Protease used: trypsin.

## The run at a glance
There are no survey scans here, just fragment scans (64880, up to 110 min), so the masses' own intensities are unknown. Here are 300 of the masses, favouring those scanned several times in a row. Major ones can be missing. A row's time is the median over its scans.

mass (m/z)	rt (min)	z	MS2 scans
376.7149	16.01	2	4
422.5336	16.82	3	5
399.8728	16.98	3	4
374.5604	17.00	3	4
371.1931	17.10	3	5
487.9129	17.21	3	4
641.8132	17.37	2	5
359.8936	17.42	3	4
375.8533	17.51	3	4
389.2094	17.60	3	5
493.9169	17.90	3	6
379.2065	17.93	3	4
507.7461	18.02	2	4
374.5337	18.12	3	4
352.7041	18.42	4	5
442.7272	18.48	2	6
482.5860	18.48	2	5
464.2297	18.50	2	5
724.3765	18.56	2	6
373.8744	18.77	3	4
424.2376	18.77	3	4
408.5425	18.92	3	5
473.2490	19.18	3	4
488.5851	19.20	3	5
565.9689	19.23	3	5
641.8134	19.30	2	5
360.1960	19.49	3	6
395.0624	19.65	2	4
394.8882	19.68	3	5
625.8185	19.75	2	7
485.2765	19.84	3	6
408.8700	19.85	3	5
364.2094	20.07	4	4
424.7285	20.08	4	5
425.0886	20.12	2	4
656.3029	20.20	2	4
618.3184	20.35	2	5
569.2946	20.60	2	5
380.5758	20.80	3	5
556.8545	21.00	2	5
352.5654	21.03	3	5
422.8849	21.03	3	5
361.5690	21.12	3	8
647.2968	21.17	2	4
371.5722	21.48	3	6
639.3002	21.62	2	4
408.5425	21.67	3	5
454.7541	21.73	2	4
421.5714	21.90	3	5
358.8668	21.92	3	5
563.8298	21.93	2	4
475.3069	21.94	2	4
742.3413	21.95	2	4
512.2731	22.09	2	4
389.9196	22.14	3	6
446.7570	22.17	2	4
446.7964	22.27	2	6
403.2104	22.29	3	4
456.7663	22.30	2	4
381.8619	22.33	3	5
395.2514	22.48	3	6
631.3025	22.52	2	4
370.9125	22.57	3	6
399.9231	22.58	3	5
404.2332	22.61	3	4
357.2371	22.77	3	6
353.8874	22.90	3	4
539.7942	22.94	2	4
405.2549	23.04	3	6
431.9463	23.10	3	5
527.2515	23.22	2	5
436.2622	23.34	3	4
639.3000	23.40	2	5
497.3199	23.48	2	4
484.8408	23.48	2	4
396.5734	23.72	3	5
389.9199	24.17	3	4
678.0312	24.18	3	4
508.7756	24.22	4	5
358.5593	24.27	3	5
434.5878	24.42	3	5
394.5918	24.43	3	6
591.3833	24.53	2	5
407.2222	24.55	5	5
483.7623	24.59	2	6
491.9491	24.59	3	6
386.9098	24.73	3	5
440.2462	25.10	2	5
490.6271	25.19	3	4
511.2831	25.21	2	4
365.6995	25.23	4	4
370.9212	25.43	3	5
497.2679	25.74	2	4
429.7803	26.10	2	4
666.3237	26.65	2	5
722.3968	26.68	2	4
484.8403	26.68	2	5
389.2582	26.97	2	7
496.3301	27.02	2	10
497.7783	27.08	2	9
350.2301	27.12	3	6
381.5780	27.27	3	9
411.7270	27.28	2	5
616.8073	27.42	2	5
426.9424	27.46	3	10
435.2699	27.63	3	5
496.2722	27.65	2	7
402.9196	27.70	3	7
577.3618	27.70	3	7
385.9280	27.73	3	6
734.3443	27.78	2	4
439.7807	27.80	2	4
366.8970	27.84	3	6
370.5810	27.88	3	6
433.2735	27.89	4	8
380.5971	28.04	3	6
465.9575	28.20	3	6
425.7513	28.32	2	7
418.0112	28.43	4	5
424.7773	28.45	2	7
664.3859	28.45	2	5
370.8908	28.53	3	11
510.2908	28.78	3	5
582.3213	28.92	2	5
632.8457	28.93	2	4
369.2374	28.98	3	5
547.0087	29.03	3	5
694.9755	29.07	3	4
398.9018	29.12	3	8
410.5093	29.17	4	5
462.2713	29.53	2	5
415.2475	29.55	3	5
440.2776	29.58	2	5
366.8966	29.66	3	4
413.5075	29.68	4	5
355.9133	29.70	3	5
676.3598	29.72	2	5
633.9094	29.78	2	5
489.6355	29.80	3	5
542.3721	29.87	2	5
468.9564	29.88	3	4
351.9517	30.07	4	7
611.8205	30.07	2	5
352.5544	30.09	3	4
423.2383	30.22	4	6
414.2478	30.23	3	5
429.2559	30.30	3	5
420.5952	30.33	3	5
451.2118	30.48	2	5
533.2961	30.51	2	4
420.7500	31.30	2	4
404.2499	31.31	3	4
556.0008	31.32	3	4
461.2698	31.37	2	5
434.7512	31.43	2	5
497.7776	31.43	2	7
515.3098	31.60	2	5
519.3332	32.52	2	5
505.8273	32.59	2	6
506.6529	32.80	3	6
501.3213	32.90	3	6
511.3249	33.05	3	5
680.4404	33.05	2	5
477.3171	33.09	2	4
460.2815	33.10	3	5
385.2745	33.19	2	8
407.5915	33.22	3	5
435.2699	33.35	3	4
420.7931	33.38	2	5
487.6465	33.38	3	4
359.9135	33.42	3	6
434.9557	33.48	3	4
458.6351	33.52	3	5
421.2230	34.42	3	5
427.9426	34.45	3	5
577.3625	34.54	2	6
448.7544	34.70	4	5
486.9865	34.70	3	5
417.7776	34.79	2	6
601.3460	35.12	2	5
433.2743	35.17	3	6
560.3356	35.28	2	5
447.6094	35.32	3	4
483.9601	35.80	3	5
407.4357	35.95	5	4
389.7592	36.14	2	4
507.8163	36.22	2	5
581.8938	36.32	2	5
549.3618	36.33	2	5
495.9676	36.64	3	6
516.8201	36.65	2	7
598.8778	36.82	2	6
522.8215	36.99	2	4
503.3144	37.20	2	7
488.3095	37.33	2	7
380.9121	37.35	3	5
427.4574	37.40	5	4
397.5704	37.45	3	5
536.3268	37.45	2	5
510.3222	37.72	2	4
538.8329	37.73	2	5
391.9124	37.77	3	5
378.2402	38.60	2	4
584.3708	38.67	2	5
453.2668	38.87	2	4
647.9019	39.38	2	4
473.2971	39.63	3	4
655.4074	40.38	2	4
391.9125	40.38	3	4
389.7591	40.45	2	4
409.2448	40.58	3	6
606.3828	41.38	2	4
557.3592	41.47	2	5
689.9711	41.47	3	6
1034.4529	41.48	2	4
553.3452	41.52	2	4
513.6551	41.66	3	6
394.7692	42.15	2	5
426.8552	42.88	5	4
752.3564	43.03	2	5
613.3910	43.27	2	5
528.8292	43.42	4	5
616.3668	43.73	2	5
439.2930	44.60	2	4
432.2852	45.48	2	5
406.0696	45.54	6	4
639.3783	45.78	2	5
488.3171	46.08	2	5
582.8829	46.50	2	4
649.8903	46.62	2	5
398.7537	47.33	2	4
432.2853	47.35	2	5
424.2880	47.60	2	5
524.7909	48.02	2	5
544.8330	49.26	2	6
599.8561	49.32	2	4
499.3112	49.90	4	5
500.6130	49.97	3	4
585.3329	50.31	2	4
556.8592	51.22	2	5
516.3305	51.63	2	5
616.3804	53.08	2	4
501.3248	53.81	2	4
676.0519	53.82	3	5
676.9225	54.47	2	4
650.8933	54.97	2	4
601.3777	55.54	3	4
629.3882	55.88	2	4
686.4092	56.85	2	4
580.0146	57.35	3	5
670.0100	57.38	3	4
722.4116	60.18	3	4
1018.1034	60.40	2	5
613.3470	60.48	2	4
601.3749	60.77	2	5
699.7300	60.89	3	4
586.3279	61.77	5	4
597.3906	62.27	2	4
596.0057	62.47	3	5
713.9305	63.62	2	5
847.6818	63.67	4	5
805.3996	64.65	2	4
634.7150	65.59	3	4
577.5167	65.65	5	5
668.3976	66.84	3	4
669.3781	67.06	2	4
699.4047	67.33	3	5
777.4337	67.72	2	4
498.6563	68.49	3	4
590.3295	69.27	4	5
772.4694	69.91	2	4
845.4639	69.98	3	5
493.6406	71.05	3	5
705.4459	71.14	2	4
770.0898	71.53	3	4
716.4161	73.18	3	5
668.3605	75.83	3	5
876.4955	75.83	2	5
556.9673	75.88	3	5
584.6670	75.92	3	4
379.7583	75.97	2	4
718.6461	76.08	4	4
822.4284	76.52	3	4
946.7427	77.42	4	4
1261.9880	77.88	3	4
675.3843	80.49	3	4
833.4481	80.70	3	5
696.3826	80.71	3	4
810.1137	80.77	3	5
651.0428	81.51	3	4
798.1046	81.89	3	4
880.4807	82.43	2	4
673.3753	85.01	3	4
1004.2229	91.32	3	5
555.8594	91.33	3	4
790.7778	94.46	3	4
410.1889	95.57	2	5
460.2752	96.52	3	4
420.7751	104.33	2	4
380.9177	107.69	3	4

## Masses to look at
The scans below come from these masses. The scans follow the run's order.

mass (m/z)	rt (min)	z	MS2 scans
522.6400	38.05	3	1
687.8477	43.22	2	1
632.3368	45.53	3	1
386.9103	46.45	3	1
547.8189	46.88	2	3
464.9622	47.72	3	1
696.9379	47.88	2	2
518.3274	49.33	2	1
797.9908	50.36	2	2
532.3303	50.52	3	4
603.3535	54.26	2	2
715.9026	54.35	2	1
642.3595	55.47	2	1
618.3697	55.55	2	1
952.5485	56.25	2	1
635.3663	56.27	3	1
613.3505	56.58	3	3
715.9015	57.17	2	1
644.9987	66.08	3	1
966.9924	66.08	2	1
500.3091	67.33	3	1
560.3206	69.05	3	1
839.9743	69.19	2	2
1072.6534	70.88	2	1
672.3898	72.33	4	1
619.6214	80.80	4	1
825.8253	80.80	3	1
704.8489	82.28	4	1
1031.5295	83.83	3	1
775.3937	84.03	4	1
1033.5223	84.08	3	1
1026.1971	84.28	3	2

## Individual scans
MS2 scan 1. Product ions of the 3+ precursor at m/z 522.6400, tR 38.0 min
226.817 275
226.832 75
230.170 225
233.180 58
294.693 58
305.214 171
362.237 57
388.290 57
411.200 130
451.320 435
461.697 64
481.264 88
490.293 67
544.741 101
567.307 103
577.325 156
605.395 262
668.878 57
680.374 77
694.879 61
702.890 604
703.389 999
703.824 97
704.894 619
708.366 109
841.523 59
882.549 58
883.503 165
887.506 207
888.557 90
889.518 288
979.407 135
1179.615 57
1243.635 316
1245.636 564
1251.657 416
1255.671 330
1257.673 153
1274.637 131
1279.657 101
Fragment annotation: whole tag = 305.21, b1 = 362.24, y1 = 451.32, b6++ = 481.26, b2 = 490.29, b3 = 577.33, y3 = 605.40, a4 = 680.37, b4 = 708.37, y5-NH3 = 841.52
Putative peptide: [+304.2071]-GQSMPRPGK[+304.2071], 99%

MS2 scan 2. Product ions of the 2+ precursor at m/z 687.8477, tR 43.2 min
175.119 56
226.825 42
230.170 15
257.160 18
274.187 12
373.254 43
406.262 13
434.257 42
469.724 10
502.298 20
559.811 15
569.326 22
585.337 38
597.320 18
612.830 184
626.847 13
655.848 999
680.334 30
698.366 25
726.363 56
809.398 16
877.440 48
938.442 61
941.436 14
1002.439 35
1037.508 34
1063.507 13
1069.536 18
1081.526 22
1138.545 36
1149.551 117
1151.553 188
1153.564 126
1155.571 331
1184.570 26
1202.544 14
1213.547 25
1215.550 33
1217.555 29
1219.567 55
Fragment annotation: y1 = 175.12, y2-NH3 = 257.16, y2 = 274.19, y3 = 373.25, a1 = 406.26, b1 = 434.26, y4 = 502.30, a2 = 569.33, y5-CH4SO = 585.34, b2 = 597.32, parent-CH4SO++ = 655.85, a3 = 698.37, b3 = 726.36, b4-CH4SO = 809.40, y7-CH4SO = 877.44, b5-CH4SO = 938.44, y7 = 941.44, b5 = 1002.44, b6-CH4SO = 1037.51
Putative peptide: [+304.2071]-EYEM[+15.9949]EVVR, 90%

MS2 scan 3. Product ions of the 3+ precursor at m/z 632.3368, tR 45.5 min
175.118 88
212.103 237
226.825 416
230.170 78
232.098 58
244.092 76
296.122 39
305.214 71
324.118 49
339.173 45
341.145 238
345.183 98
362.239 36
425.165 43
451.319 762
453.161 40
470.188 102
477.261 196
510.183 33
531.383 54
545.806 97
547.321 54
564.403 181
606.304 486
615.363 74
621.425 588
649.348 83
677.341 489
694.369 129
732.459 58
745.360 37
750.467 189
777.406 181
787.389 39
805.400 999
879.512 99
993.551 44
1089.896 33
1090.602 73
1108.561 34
Fragment annotation: internal PN = 212.10, internal NE = 244.09, whole tag = 305.21, internal PNE = 341.15, b1 = 362.24, y1 = 451.32, internal PNEE = 470.19, b2 = 477.26, y7++ = 545.81, y2 = 564.40, b3 = 606.30, y3 = 621.43, a4 = 649.35, b4 = 677.34, y4-H2O = 732.46, y4 = 750.47, a5 = 777.41, b5-H2O = 787.39, b5 = 805.40, y5 = 879.51, y6 = 993.55, y7 = 1090.60
Putative peptide: [+304.2071]-GDEAQPNEEGLK[+304.2071], 99%

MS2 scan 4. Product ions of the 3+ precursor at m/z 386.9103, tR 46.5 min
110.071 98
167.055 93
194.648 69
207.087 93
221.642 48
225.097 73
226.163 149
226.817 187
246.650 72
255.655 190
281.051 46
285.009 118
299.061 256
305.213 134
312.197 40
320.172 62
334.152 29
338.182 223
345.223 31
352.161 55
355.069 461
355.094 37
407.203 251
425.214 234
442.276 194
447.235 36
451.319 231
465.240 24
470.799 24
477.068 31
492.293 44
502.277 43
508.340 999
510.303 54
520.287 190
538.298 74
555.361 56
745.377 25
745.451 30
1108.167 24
Fragment annotation: H immonium = 110.07, internal HS-H2O = 207.09, internal HS = 225.10, y1++ = 226.16, whole tag = 305.21, b3-H2O = 320.17, b3 = 338.18, b4-H2O = 407.20, b4 = 425.21, y1 = 451.32, y6-H2O++ = 470.80, y2 = 508.34, a5 = 510.30, b5-H2O = 520.29, b5 = 538.30
Putative peptide: TVHSLLGK[+304.2071], 99%

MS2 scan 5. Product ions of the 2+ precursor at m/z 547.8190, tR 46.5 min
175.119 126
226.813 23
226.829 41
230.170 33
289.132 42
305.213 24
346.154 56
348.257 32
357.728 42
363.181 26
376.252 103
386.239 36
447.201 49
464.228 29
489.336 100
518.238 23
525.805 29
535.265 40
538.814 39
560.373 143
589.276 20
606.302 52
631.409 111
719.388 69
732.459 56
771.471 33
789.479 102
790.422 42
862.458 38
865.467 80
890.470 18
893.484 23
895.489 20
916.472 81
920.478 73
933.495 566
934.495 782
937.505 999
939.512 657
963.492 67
Fragment annotation: y1 = 175.12, y2-NH3 = 289.13, whole tag = 305.21, y3-NH3 = 346.15, a1 = 348.26, y3 = 363.18, b1 = 376.25, y4-NH3 = 447.20, y4 = 464.23, b2 = 489.34, y5-NH3 = 518.24, y5 = 535.27, parent-H2O++ = 538.81, b3 = 560.37, y6-NH3 = 589.28, y6 = 606.30, b4 = 631.41, y7 = 719.39, b5 = 732.46, b6-H2O = 771.47, b6 = 789.48
Putative peptide: [+304.2071]-ALAATGMR, 99%

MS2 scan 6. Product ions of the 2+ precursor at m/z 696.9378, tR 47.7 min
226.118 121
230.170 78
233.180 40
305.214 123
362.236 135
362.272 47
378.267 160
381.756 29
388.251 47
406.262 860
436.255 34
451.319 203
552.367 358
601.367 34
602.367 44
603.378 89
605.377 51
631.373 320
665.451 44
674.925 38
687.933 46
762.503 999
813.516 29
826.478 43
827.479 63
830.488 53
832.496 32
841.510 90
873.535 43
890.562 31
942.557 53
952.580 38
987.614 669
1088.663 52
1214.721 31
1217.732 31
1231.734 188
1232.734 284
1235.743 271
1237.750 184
Fragment annotation: internal PQ = 226.12, whole tag = 305.21, a1 = 378.27, y4++ = 381.76, b1 = 406.26, internal PQPI = 436.26, y1 = 451.32, y2 = 552.37, a3 = 603.38, b3 = 631.37, y3 = 665.45, parent-H2O++ = 687.93, y4 = 762.50, a5 = 813.52, b5 = 841.51, y5-NH3 = 873.54, y5 = 890.56, b6 = 942.56, y6 = 987.61
Putative peptide: [+304.2071]-TPQPITK[+304.2071], 99%

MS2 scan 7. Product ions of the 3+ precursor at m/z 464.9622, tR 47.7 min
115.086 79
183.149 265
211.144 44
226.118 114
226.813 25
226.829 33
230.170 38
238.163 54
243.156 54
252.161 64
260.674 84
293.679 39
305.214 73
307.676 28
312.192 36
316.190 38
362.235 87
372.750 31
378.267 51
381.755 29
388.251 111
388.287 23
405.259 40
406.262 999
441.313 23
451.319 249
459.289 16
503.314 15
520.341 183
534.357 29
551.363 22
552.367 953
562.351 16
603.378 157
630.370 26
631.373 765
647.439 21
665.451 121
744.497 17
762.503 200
Same neutral mass as scan 6, at another charge and at about the same time. Recurring here: scan 6's b1, b3, y1, y2, y3, y4 and y4++.
Fragment annotation: internal PI-CO = 183.15, internal PI = 211.14, internal PQ = 226.12, whole tag = 305.21, internal PIT = 312.19, y4-H2O++ = 372.75, a1 = 378.27, y4++ = 381.76, b1 = 406.26, y1 = 451.32, parent-NH3+++ = 459.29, b2 = 503.31, y2-H2O = 534.36, y2 = 552.37, a3 = 603.38, b3 = 631.37, y3-H2O = 647.44, y3 = 665.45, y4-H2O = 744.50, y4 = 762.50
Putative peptide: [+304.2071]-TPQPITK[+304.2071], 99%

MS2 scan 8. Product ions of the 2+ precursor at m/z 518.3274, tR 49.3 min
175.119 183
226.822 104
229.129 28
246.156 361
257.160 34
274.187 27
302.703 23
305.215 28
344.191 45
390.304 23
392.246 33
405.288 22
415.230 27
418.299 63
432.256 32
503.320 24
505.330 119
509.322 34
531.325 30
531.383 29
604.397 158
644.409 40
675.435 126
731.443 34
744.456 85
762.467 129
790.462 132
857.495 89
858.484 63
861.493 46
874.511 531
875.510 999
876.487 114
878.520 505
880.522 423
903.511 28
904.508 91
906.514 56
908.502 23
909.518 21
Fragment annotation: y1 = 175.12, y2-NH3 = 257.16, y2 = 274.19, whole tag = 305.22, y3-NH3 = 344.19, b1 = 392.25, y4-NH3 = 415.23, y4 = 432.26, b2 = 505.33, parent-H2O++ = 509.32, y5 = 531.33, b3 = 604.40, y6 = 644.41, b4 = 675.44, b5-H2O = 744.46, b5 = 762.47
Putative peptide: [+304.2071]-SLVASVR, 99%

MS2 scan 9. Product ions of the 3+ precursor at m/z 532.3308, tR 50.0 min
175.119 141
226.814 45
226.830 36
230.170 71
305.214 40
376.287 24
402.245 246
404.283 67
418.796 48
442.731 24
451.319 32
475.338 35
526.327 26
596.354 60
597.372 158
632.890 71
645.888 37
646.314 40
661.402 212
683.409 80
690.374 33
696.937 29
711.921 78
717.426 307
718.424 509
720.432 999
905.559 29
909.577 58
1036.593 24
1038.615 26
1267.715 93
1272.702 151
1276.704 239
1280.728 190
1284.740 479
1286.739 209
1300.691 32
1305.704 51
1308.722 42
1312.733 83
Fragment annotation: y1 = 175.12, whole tag = 305.21, a1 = 376.29, y4 = 402.25, b1 = 404.28, b2++ = 418.80, b3++ = 475.34, parent-H2O+++ = 526.33, y8++ = 596.35, b5++ = 597.37, b6++ = 632.89, y6 = 646.31, b7++ = 661.40
Putative peptide: [+304.2071]-VK[+304.2071]LDEAGVR, 99%

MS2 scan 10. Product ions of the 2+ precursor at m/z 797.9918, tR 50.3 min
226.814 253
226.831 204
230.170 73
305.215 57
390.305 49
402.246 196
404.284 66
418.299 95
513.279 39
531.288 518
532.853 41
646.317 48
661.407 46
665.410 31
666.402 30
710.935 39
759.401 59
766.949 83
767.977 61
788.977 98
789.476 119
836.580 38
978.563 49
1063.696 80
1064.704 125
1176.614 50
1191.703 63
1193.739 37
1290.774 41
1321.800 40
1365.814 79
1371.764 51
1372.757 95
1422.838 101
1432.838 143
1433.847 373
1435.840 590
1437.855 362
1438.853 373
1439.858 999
Same neutral mass as scan 9, at another charge and at about the same time. Shared peaks include that scan's b1, b7++, y4 and y6.
Fragment annotation: whole tag = 305.22, y4 = 402.25, b1 = 404.28, y5-H2O = 513.28, y5 = 531.29, b4++ = 532.85, y6 = 646.32, b7++ = 661.41, b8++ = 710.94, y7 = 759.40, parent-NH3++ = 789.48, b2 = 836.58, b4 = 1064.70, y8 = 1191.70, b5 = 1193.74, b7 = 1321.80
Putative peptide: [+304.2071]-VK[+304.2071]LDEAGVR, 99%

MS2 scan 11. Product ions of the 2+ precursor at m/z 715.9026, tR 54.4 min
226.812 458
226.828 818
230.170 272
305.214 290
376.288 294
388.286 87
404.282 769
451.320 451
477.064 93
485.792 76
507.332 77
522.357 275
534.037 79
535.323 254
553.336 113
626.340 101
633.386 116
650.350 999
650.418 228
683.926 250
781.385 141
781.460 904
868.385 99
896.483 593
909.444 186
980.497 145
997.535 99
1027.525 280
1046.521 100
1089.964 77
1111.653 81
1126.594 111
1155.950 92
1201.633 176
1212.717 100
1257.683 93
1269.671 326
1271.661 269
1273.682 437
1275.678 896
Fragment annotation: whole tag = 305.21, a1 = 376.29, b1 = 404.28, y1 = 451.32, a2 = 507.33, y2 = 522.36, b2 = 535.32, y3-NH3 = 633.39, b3 = 650.35, y3 = 650.42, b4 = 781.39, y4 = 781.46, y5 = 896.48, b5 = 909.44, y6 = 1027.53
Putative peptide: [+304.2071]-VMN[+0.9840]MQAK[+304.2071], 99%

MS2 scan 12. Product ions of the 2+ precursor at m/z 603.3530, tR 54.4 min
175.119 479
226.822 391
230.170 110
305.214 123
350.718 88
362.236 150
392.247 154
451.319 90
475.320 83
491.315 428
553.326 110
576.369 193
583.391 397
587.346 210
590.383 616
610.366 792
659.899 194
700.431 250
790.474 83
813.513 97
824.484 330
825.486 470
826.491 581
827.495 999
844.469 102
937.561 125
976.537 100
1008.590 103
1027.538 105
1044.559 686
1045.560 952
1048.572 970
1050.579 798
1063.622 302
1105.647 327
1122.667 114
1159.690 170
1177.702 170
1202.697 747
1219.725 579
Fragment annotation: y1 = 175.12, whole tag = 305.21, b1 = 362.24, b3 = 587.35, b4 = 700.43, b5 = 813.51, y7 = 844.47
Putative peptide: [+304.2071]-GPQIIMSR, 90%

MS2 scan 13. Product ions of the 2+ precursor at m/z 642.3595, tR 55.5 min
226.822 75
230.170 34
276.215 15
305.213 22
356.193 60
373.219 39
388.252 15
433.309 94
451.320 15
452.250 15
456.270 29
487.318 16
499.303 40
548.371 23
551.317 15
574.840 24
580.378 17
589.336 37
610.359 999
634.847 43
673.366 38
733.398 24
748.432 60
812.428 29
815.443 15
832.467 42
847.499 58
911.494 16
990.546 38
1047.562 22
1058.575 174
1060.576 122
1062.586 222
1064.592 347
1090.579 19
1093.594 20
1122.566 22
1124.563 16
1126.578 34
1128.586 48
Fragment annotation: whole tag = 305.21, y3-NH3 = 356.19, y3 = 373.22, b1 = 452.25, b2-CH4SO = 487.32, b2 = 551.32, parent-CH4SO++ = 610.36, y6 = 733.40, b4-CH4SO = 748.43, b4 = 812.43, y7-NH3 = 815.44, y7 = 832.47, b5-CH4SO = 847.50, b5 = 911.49, b6-H2O = 990.55
Putative peptide: [+304.2071]-M[+15.9949]VFNVPTR, 90%

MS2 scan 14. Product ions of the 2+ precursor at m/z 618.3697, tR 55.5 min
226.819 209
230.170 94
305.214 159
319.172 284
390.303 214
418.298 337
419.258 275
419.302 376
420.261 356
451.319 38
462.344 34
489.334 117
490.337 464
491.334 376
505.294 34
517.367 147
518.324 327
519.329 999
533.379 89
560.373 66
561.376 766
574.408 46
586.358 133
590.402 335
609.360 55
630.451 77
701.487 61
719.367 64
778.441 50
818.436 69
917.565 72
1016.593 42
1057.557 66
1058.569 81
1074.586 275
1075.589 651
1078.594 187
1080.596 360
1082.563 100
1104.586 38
Fragment annotation: whole tag = 305.21, y3 = 319.17, a1 = 390.30, b1 = 418.30, b2 = 517.37, parent-H2O++ = 609.36, b3 = 630.45, b4 = 701.49, y7 = 719.37, y8 = 818.44, b6 = 917.57
Putative peptide: [+304.2071]-LVIATDSGR, 98%

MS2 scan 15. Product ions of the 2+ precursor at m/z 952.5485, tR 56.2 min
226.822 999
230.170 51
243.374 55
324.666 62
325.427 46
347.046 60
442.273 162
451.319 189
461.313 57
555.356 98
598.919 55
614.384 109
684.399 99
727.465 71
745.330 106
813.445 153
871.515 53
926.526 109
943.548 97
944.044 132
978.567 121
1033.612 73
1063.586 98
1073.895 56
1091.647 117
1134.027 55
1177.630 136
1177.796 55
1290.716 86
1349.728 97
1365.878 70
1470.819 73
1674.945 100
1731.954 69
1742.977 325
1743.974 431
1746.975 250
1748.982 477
Fragment annotation: b1 = 442.27, y1 = 451.32, b2 = 555.36, y2 = 614.38, b3 = 684.40, y3 = 727.47, b4 = 813.45, b5 = 926.53, parent-H2O++ = 943.55, parent-NH3++ = 944.04, y5 = 978.57, b6 = 1063.59, y6 = 1091.65, b7 = 1177.63, b8 = 1290.72, y8 = 1349.73
Putative peptide: [+304.2071]-HLEELHNLYK[+304.2071], 50%; [+304.2071]-HIEELHNLYK[+304.2071], 50%
The sequence fits with Ile and with Leu.

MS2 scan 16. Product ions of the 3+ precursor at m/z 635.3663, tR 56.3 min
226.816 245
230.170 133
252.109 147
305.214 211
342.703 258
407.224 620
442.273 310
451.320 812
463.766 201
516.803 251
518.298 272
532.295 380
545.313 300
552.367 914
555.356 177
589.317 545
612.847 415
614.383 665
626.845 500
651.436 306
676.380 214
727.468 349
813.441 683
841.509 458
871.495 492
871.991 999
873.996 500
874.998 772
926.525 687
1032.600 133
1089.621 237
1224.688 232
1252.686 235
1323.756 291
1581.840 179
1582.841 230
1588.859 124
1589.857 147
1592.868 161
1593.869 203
Fragment annotation: internal HN = 252.11, whole tag = 305.21, b3++ = 342.70, b4++ = 407.22, b1 = 442.27, y1 = 451.32, b5++ = 463.77, b6++ = 532.30, b2 = 555.36, b7++ = 589.32, y2 = 614.38, y3 = 727.47, b4 = 813.44, y4 = 841.51, b5 = 926.53
Putative peptide: [+304.2071]-HLEELHNLYK[+304.2071], 50%; [+304.2071]-HIEELHNLYK[+304.2071], 50%
The sequence fits with Ile and with Leu.

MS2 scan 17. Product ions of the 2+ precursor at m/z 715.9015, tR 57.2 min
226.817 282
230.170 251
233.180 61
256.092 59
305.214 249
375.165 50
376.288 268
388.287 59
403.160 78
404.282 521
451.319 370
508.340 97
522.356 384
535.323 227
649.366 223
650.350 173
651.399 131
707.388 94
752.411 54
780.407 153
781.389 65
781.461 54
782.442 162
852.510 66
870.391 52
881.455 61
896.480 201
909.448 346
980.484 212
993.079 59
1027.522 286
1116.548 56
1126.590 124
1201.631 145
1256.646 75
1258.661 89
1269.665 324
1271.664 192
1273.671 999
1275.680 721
Same precursor as scan 11, but 3 min later. A modification may sit on another residue here, which would move the fragments between the two sites. Shared peaks include scan 11's b1, b2, b5, y1, y2, y5 and y6.
Fragment annotation: whole tag = 305.21, a1 = 376.29, b1 = 404.28, y1 = 451.32, y2 = 522.36, b2 = 535.32, b3 = 649.37, y3 = 651.40, parent-NH3++ = 707.39, a4 = 752.41, b4 = 780.41, y4 = 782.44, a5 = 881.46, y5 = 896.48, b5 = 909.45, b6 = 980.48, y6 = 1027.52
Putative peptide: [+304.2071]-VMNMQ[+0.9840]AK[+304.2071], 99%

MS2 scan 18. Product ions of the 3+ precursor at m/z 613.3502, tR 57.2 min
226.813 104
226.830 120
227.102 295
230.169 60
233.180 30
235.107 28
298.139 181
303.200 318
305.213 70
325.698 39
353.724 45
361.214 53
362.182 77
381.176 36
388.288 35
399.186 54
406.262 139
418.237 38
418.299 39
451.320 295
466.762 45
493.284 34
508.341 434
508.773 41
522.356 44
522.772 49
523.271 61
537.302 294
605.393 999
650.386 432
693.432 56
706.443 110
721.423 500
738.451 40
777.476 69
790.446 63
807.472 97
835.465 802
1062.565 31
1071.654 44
Fragment annotation: internal PE = 227.10, internal PEA = 298.14, y3++ = 303.20, whole tag = 305.21, y4++ = 353.72, internal PEAT = 399.19, b1 = 406.26, y1 = 451.32, y7-H2O++ = 493.28, y2 = 508.34, b2 = 537.30, y3 = 605.39, b3 = 650.39, a4 = 693.43, y4 = 706.44, b4 = 721.42, y5 = 777.48, a5 = 807.47, b5 = 835.47
Putative peptide: [+304.2071]-TMLANPEATPGK[+304.2071], 99%

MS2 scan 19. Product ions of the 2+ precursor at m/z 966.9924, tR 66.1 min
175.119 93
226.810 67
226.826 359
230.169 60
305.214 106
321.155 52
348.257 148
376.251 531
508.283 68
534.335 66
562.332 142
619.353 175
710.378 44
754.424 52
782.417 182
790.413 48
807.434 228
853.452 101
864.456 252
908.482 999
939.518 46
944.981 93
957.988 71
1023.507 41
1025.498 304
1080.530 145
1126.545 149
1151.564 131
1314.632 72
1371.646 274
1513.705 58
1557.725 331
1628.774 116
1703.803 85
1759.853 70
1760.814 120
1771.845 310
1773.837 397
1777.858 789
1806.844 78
Fragment annotation: y1 = 175.12, whole tag = 305.21, y2-NH3 = 321.16, a1 = 348.26, b1 = 376.25, y4 = 508.28, a2 = 534.34, b2 = 562.33, b3 = 619.35, y6 = 710.38, a4 = 754.42, b4 = 782.42, y7-NH3 = 790.41, y7 = 807.43, b5 = 853.45, y8 = 908.48, parent-H2O++ = 957.99, y9 = 1023.51, b7 = 1025.50, y10 = 1080.53, b8 = 1126.55, y11 = 1151.56, y12 = 1314.63, y13 = 1371.65, y14 = 1557.73
Putative peptide: [+304.2071]-AWGYAGDTPTTGIYR, 99%

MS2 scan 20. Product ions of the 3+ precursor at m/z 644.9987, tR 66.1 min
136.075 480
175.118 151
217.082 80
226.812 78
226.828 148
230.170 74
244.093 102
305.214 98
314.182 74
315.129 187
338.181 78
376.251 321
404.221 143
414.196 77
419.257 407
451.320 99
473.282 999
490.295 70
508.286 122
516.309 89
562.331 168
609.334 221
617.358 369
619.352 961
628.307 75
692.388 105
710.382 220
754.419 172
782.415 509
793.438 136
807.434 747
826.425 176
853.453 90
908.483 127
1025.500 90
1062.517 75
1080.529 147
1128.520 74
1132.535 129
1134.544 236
The same neutral mass as scan 19, in a different charge state and at about the same time. Shared peaks include scan 19's b5, b7, y1, y4, y6, y7, y8 and y10.
Fragment annotation: Y immonium = 136.08, y1 = 175.12, internal DT = 217.08, internal AGD = 244.09, whole tag = 305.21, y2 = 338.18, b1 = 376.25, y7++ = 404.22, y4 = 508.29, b2 = 562.33, y5 = 609.33, b3 = 619.35, y6 = 710.38, a4 = 754.42, b4 = 782.42, y7 = 807.43, b5 = 853.45, y8 = 908.48, b7 = 1025.50, y10-H2O = 1062.52, y10 = 1080.53, y11-NH3 = 1134.54
Putative peptide: [+304.2071]-AWGYAGDTPTTGIYR, 99%

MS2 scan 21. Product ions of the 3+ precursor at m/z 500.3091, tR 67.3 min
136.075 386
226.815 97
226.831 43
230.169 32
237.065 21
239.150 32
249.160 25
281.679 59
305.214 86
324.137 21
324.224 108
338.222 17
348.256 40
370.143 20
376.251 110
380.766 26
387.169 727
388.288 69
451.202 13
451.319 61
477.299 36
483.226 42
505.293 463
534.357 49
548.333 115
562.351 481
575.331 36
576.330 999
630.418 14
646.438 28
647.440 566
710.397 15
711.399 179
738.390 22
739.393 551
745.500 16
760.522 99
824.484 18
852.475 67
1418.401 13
Fragment annotation: Y immonium = 136.08, whole tag = 305.21, y3++ = 324.22, a1 = 348.26, b1 = 376.25, y4++ = 380.77, y1 = 451.32, a2 = 477.30, b2 = 505.29, y2 = 534.36, a3 = 548.33, b3 = 576.33, y3-NH3 = 630.42, y3 = 647.44, a4 = 711.40, b4 = 739.39, y4 = 760.52, a5 = 824.48, b5 = 852.48
Putative peptide: [+304.2071]-AEAYILT[-18.0106]K[+304.2071], 90%

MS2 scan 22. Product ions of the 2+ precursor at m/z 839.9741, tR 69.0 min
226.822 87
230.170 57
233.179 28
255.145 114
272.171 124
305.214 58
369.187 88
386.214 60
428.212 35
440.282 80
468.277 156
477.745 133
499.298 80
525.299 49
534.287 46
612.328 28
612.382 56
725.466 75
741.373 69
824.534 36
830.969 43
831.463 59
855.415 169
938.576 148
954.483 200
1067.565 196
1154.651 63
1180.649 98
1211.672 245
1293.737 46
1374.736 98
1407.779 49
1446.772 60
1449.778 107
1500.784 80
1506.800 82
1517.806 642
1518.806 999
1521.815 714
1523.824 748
Fragment annotation: y2-NH3 = 255.15, y2 = 272.17, whole tag = 305.21, y3-NH3 = 369.19, y3 = 386.21, a1 = 440.28, b1 = 468.28, y4 = 499.30, b2 = 525.30, b3 = 612.33, y5 = 612.38, y6 = 725.47, b4 = 741.37, y7 = 824.53, parent-H2O++ = 830.97, parent-NH3++ = 831.46, b5 = 855.42, y8 = 938.58, b6 = 954.48, b7 = 1067.57, y10 = 1154.65, b8 = 1180.65, y11 = 1211.67, b9 = 1293.74, b10 = 1407.78
Putative peptide: [+304.2071]-YGSENVLILNPR, 99%

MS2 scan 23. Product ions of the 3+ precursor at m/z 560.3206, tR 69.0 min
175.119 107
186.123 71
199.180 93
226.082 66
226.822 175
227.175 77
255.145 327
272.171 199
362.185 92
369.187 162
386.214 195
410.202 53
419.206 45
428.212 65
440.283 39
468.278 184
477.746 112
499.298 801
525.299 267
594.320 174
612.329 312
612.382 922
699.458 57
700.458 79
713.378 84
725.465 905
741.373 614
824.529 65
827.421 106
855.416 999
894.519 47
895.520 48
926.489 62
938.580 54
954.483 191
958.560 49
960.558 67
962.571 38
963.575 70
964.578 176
Same neutral mass as scan 22, at another charge and at about the same time. Recurring here: scan 22's b6, y2, y3, y4, y5, y6, y7 and y8.
Fragment annotation: y1 = 175.12, internal LI-CO = 199.18, internal LI = 227.18, y2-NH3 = 255.15, y2 = 272.17, y3-NH3 = 369.19, y3 = 386.21, a1 = 440.28, b1 = 468.28, y4 = 499.30, b2 = 525.30, b3-H2O = 594.32, b3 = 612.33, y5 = 612.38, a4 = 713.38, y6 = 725.47, b4 = 741.37, y7 = 824.53, a5 = 827.42, b5 = 855.42, a6 = 926.49, y8 = 938.58, b6 = 954.48
Putative peptide: [+304.2071]-YGSENVLILNPR, 99%

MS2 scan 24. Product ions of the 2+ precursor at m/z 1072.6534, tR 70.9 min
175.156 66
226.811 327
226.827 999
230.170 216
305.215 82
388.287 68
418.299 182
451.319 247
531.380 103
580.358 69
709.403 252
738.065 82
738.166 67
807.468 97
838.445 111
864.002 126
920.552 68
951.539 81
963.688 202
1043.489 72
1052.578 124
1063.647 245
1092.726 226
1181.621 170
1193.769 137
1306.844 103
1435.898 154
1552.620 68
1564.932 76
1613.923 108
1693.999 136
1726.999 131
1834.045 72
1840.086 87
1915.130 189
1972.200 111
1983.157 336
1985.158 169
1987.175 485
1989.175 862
Fragment annotation: whole tag = 305.22, b1 = 418.30, y1 = 451.32, b2 = 531.38, y2 = 580.36, y3 = 709.40, y8++ = 807.47, y4 = 838.45, y9++ = 864.00, y5 = 951.54, b3 = 963.69, y6 = 1052.58, parent-H2O++ = 1063.65, b4 = 1092.73, y7 = 1181.62, b5 = 1193.77, b6 = 1306.84, b7 = 1435.90, b8 = 1564.93, y8 = 1613.92, b9 = 1694.00, y9 = 1727.00
Putative peptide: [+304.2071]-LLK[+304.2071]ETLEEEK[+304.2071], 99%

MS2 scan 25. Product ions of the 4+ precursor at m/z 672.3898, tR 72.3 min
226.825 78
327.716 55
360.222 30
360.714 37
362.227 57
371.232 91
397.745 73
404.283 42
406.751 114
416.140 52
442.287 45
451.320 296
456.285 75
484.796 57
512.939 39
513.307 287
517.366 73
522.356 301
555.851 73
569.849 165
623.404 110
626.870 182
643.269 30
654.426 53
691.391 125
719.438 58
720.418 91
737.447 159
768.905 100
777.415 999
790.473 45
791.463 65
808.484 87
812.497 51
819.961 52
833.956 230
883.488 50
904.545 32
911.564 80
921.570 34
Fragment annotation: b3++ = 327.72, y4-H2O++ = 360.22, y4-NH3++ = 360.71, b4-H2O++ = 362.23, b4++ = 371.23, b5-H2O++ = 397.75, b1 = 404.28, b5++ = 406.75, internal NEGD = 416.14, y1 = 451.32, b6++ = 456.29, b7++ = 484.80, b8++ = 513.31, b2 = 517.37, y2 = 522.36, b9++ = 569.85, y3 = 623.40, b10++ = 626.87, b3 = 654.43, b11++ = 691.39, y4-H2O = 719.44, y4-NH3 = 720.42, y4 = 737.45, b13-NH3++ = 768.91, b13++ = 777.42, y5-H2O = 790.47, y5-NH3 = 791.46, y5 = 808.48, b5 = 812.50, b14++ = 833.96, b15++ = 883.49, y6-NH3 = 904.55, b6 = 911.56, y6 = 921.57
Putative peptide: [+304.2071]-VIHSAVGGINEGDIVLANTAK[+304.2071], 99%

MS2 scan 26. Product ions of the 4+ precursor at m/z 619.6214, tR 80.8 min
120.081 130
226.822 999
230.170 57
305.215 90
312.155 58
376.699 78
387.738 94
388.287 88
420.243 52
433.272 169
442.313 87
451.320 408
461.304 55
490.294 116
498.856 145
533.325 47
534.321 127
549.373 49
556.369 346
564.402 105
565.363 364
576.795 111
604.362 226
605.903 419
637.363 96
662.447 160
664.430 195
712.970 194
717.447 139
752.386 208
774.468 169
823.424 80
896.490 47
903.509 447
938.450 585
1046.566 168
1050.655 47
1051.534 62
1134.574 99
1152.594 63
Fragment annotation: F immonium = 120.08, whole tag = 305.22, b1 = 433.27, y2++ = 442.31, y1 = 451.32, b2 = 490.29, y3++ = 498.86, y4++ = 556.37, y5++ = 605.90, b3 = 637.36, y6++ = 662.45, y7++ = 712.97, b4 = 752.39, b5 = 823.42, b6 = 938.45, b7 = 1051.53, b8-H2O = 1134.57, b8 = 1152.59
Putative peptide: [+304.2071]-QGFDADITIVDLK[+304.2071]K[+304.2071], 99%

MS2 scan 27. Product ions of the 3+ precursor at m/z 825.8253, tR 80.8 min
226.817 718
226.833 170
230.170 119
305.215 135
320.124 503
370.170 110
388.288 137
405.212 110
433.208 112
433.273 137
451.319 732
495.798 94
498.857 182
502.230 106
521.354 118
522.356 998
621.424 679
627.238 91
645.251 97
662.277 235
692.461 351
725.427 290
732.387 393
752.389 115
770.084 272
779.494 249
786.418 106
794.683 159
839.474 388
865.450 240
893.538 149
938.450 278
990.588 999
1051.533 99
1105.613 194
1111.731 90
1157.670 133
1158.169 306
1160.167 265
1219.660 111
The same neutral mass as scan 26, in a different charge state and at about the same time. Shared peaks include scan 26's b1, b4, b6, b7, y1 and y3++.
Fragment annotation: whole tag = 305.22, b1 = 433.27, y1 = 451.32, y3++ = 498.86, b4 = 752.39, b6 = 938.45, b7 = 1051.53, y4 = 1111.73
Putative peptide: [+304.2071]-QGFDADITIVDLK[+304.2071]K[+304.2071], 99%

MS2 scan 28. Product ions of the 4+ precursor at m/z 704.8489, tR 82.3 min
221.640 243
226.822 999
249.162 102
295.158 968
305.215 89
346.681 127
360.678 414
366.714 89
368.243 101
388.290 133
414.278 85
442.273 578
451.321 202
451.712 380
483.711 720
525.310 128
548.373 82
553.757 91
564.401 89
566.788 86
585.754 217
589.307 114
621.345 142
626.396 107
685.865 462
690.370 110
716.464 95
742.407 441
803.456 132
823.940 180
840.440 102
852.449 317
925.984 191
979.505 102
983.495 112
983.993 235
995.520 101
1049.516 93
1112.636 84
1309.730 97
Fragment annotation: b1++ = 221.64, b2++ = 295.16, whole tag = 305.22, b3++ = 360.68, y4++ = 368.24, a1 = 414.28, b1 = 442.27, b5++ = 483.71, b2-CH4SO = 525.31, b7++ = 585.75, b2 = 589.31, y8++ = 621.35, y9++ = 685.87, y10++ = 742.41, y11++ = 823.94, y12++ = 852.45, y13++ = 925.98, y14++ = 983.50, y14++ isotope = 983.99, y7 = 1112.64
Putative peptide: [+304.2071]-HM[+15.9949]MMDFGYLEETFEAGK[+304.2071]R, 98%

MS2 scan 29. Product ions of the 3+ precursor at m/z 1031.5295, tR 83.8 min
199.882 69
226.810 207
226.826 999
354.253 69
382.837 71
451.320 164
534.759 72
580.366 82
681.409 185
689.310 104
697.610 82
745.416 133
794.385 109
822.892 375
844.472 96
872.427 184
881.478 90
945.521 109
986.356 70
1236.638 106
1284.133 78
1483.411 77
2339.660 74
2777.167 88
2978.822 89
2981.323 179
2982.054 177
Fragment annotation: nothing assigned
Putative peptide: not identified

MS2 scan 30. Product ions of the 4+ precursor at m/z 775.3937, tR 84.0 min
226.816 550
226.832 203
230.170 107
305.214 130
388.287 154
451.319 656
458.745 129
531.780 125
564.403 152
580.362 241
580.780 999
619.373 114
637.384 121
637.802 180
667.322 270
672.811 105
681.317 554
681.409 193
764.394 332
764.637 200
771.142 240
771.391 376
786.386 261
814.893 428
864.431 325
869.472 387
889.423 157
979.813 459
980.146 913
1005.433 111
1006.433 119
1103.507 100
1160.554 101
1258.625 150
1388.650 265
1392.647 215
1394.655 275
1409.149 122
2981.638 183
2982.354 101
Fragment annotation: nothing assigned
Putative peptide: none found

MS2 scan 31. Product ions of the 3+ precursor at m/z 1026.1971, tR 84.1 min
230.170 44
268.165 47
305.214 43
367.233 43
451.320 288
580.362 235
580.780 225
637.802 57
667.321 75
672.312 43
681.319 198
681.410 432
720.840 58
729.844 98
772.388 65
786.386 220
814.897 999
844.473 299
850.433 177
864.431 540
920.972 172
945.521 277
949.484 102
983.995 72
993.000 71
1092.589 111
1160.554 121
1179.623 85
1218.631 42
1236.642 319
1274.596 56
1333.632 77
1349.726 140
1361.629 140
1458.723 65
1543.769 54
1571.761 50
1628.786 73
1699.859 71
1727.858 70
Fragment annotation: internal PLG = 268.17, whole tag = 305.21, internal PLGV = 367.23, y1 = 451.32, y2 = 580.36, b6++ = 580.78, b7++ = 637.80, b8-H2O++ = 672.31, b8++ = 681.32, y3 = 681.41, b9-H2O++ = 720.84, b9++ = 729.84, b10++ = 786.39, b11++ = 814.90, y4 = 844.47, b12++ = 864.43, b13++ = 920.97, y5 = 945.52, b14++ = 949.48, b15-H2O++ = 984.00, b15++ = 993.00, y6 = 1092.59, b6 = 1160.55, y7 = 1179.62, y8-H2O = 1218.63, y8 = 1236.64, b7 = 1274.60, a8 = 1333.63, y9 = 1349.73, b8 = 1361.63, a10 = 1543.77, b10 = 1571.76, b11 = 1628.79, a12 = 1699.86, b12 = 1727.86
Putative peptide: [+304.2071]-YRYEEDNSPLGVIGSFTYTEK[+304.2071], 99%

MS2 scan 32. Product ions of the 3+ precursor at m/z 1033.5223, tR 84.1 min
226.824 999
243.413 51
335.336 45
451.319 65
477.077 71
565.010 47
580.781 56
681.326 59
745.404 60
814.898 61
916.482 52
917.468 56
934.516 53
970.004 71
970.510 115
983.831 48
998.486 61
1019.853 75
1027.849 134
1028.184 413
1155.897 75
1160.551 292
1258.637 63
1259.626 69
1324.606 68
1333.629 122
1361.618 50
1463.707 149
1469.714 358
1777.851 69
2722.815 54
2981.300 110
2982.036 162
Fragment annotation: y1 = 451.32, b6++ = 580.78, b8++ = 681.33, b11++ = 814.90, b4 = 916.48, y15++ = 970.00, y15++ isotope = 970.51, parent-NH3+++ = 1027.85, parent-NH3+++ isotope = 1028.18, b6 = 1160.55, y8 = 1258.64, b20++ = 1324.61, a8 = 1333.63, b8 = 1361.62
Putative peptide: [+304.2071]-YRYEEDNSPLGVIGSFTYTEK[+304.2071] with a sodium ion in place of a proton (+21.982 Da) (unlocalised), 40%

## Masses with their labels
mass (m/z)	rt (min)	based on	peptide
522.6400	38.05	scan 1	[+304.2071]-GQSMPRPGK[+304.2071]
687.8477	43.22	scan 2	[+304.2071]-EYEM[+15.9949]EVVR
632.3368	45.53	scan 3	[+304.2071]-GDEAQPNEEGLK[+304.2071]
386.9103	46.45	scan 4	TVHSLLGK[+304.2071]
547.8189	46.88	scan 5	[+304.2071]-ALAATGMR
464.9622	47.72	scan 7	[+304.2071]-TPQPITK[+304.2071]
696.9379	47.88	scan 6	[+304.2071]-TPQPITK[+304.2071]
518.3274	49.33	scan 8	[+304.2071]-SLVASVR
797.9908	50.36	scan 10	[+304.2071]-VK[+304.2071]LDEAGVR
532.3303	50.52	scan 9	[+304.2071]-VK[+304.2071]LDEAGVR
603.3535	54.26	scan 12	[+304.2071]-GPQIIMSR
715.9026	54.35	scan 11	[+304.2071]-VMN[+0.9840]MQAK[+304.2071]
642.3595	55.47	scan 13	[+304.2071]-M[+15.9949]VFNVPTR
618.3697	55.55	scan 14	[+304.2071]-LVIATDSGR
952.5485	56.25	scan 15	[+304.2071]-HLEELHNLYK[+304.2071] (I or L uncertain)
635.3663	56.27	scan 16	[+304.2071]-HLEELHNLYK[+304.2071] (I or L uncertain)
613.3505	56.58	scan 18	[+304.2071]-TMLANPEATPGK[+304.2071]
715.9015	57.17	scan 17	[+304.2071]-VMNMQ[+0.9840]AK[+304.2071]
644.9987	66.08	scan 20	[+304.2071]-AWGYAGDTPTTGIYR
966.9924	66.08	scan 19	[+304.2071]-AWGYAGDTPTTGIYR
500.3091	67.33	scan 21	[+304.2071]-AEAYILT[-18.0106]K[+304.2071]
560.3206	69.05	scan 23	[+304.2071]-YGSENVLILNPR
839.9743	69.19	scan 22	[+304.2071]-YGSENVLILNPR
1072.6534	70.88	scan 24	[+304.2071]-LLK[+304.2071]ETLEEEK[+304.2071]
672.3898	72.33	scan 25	[+304.2071]-VIHSAVGGINEGDIVLANTAK[+304.2071]
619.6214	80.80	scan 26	[+304.2071]-QGFDADITIVDLK[+304.2071]K[+304.2071]
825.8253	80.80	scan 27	[+304.2071]-QGFDADITIVDLK[+304.2071]K[+304.2071]
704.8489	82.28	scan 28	[+304.2071]-HM[+15.9949]MMDFGYLEETFEAGK[+304.2071]R
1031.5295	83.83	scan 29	unknown
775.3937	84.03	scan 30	unknown
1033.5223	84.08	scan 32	[+304.2071]-YRYEEDNSPLGVIGSFTYTEK[+304.2071] with a sodium ion in place of a proton (+21.982 Da); the site is not settled (only a guess)
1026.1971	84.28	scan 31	[+304.2071]-YRYEEDNSPLGVIGSFTYTEK[+304.2071]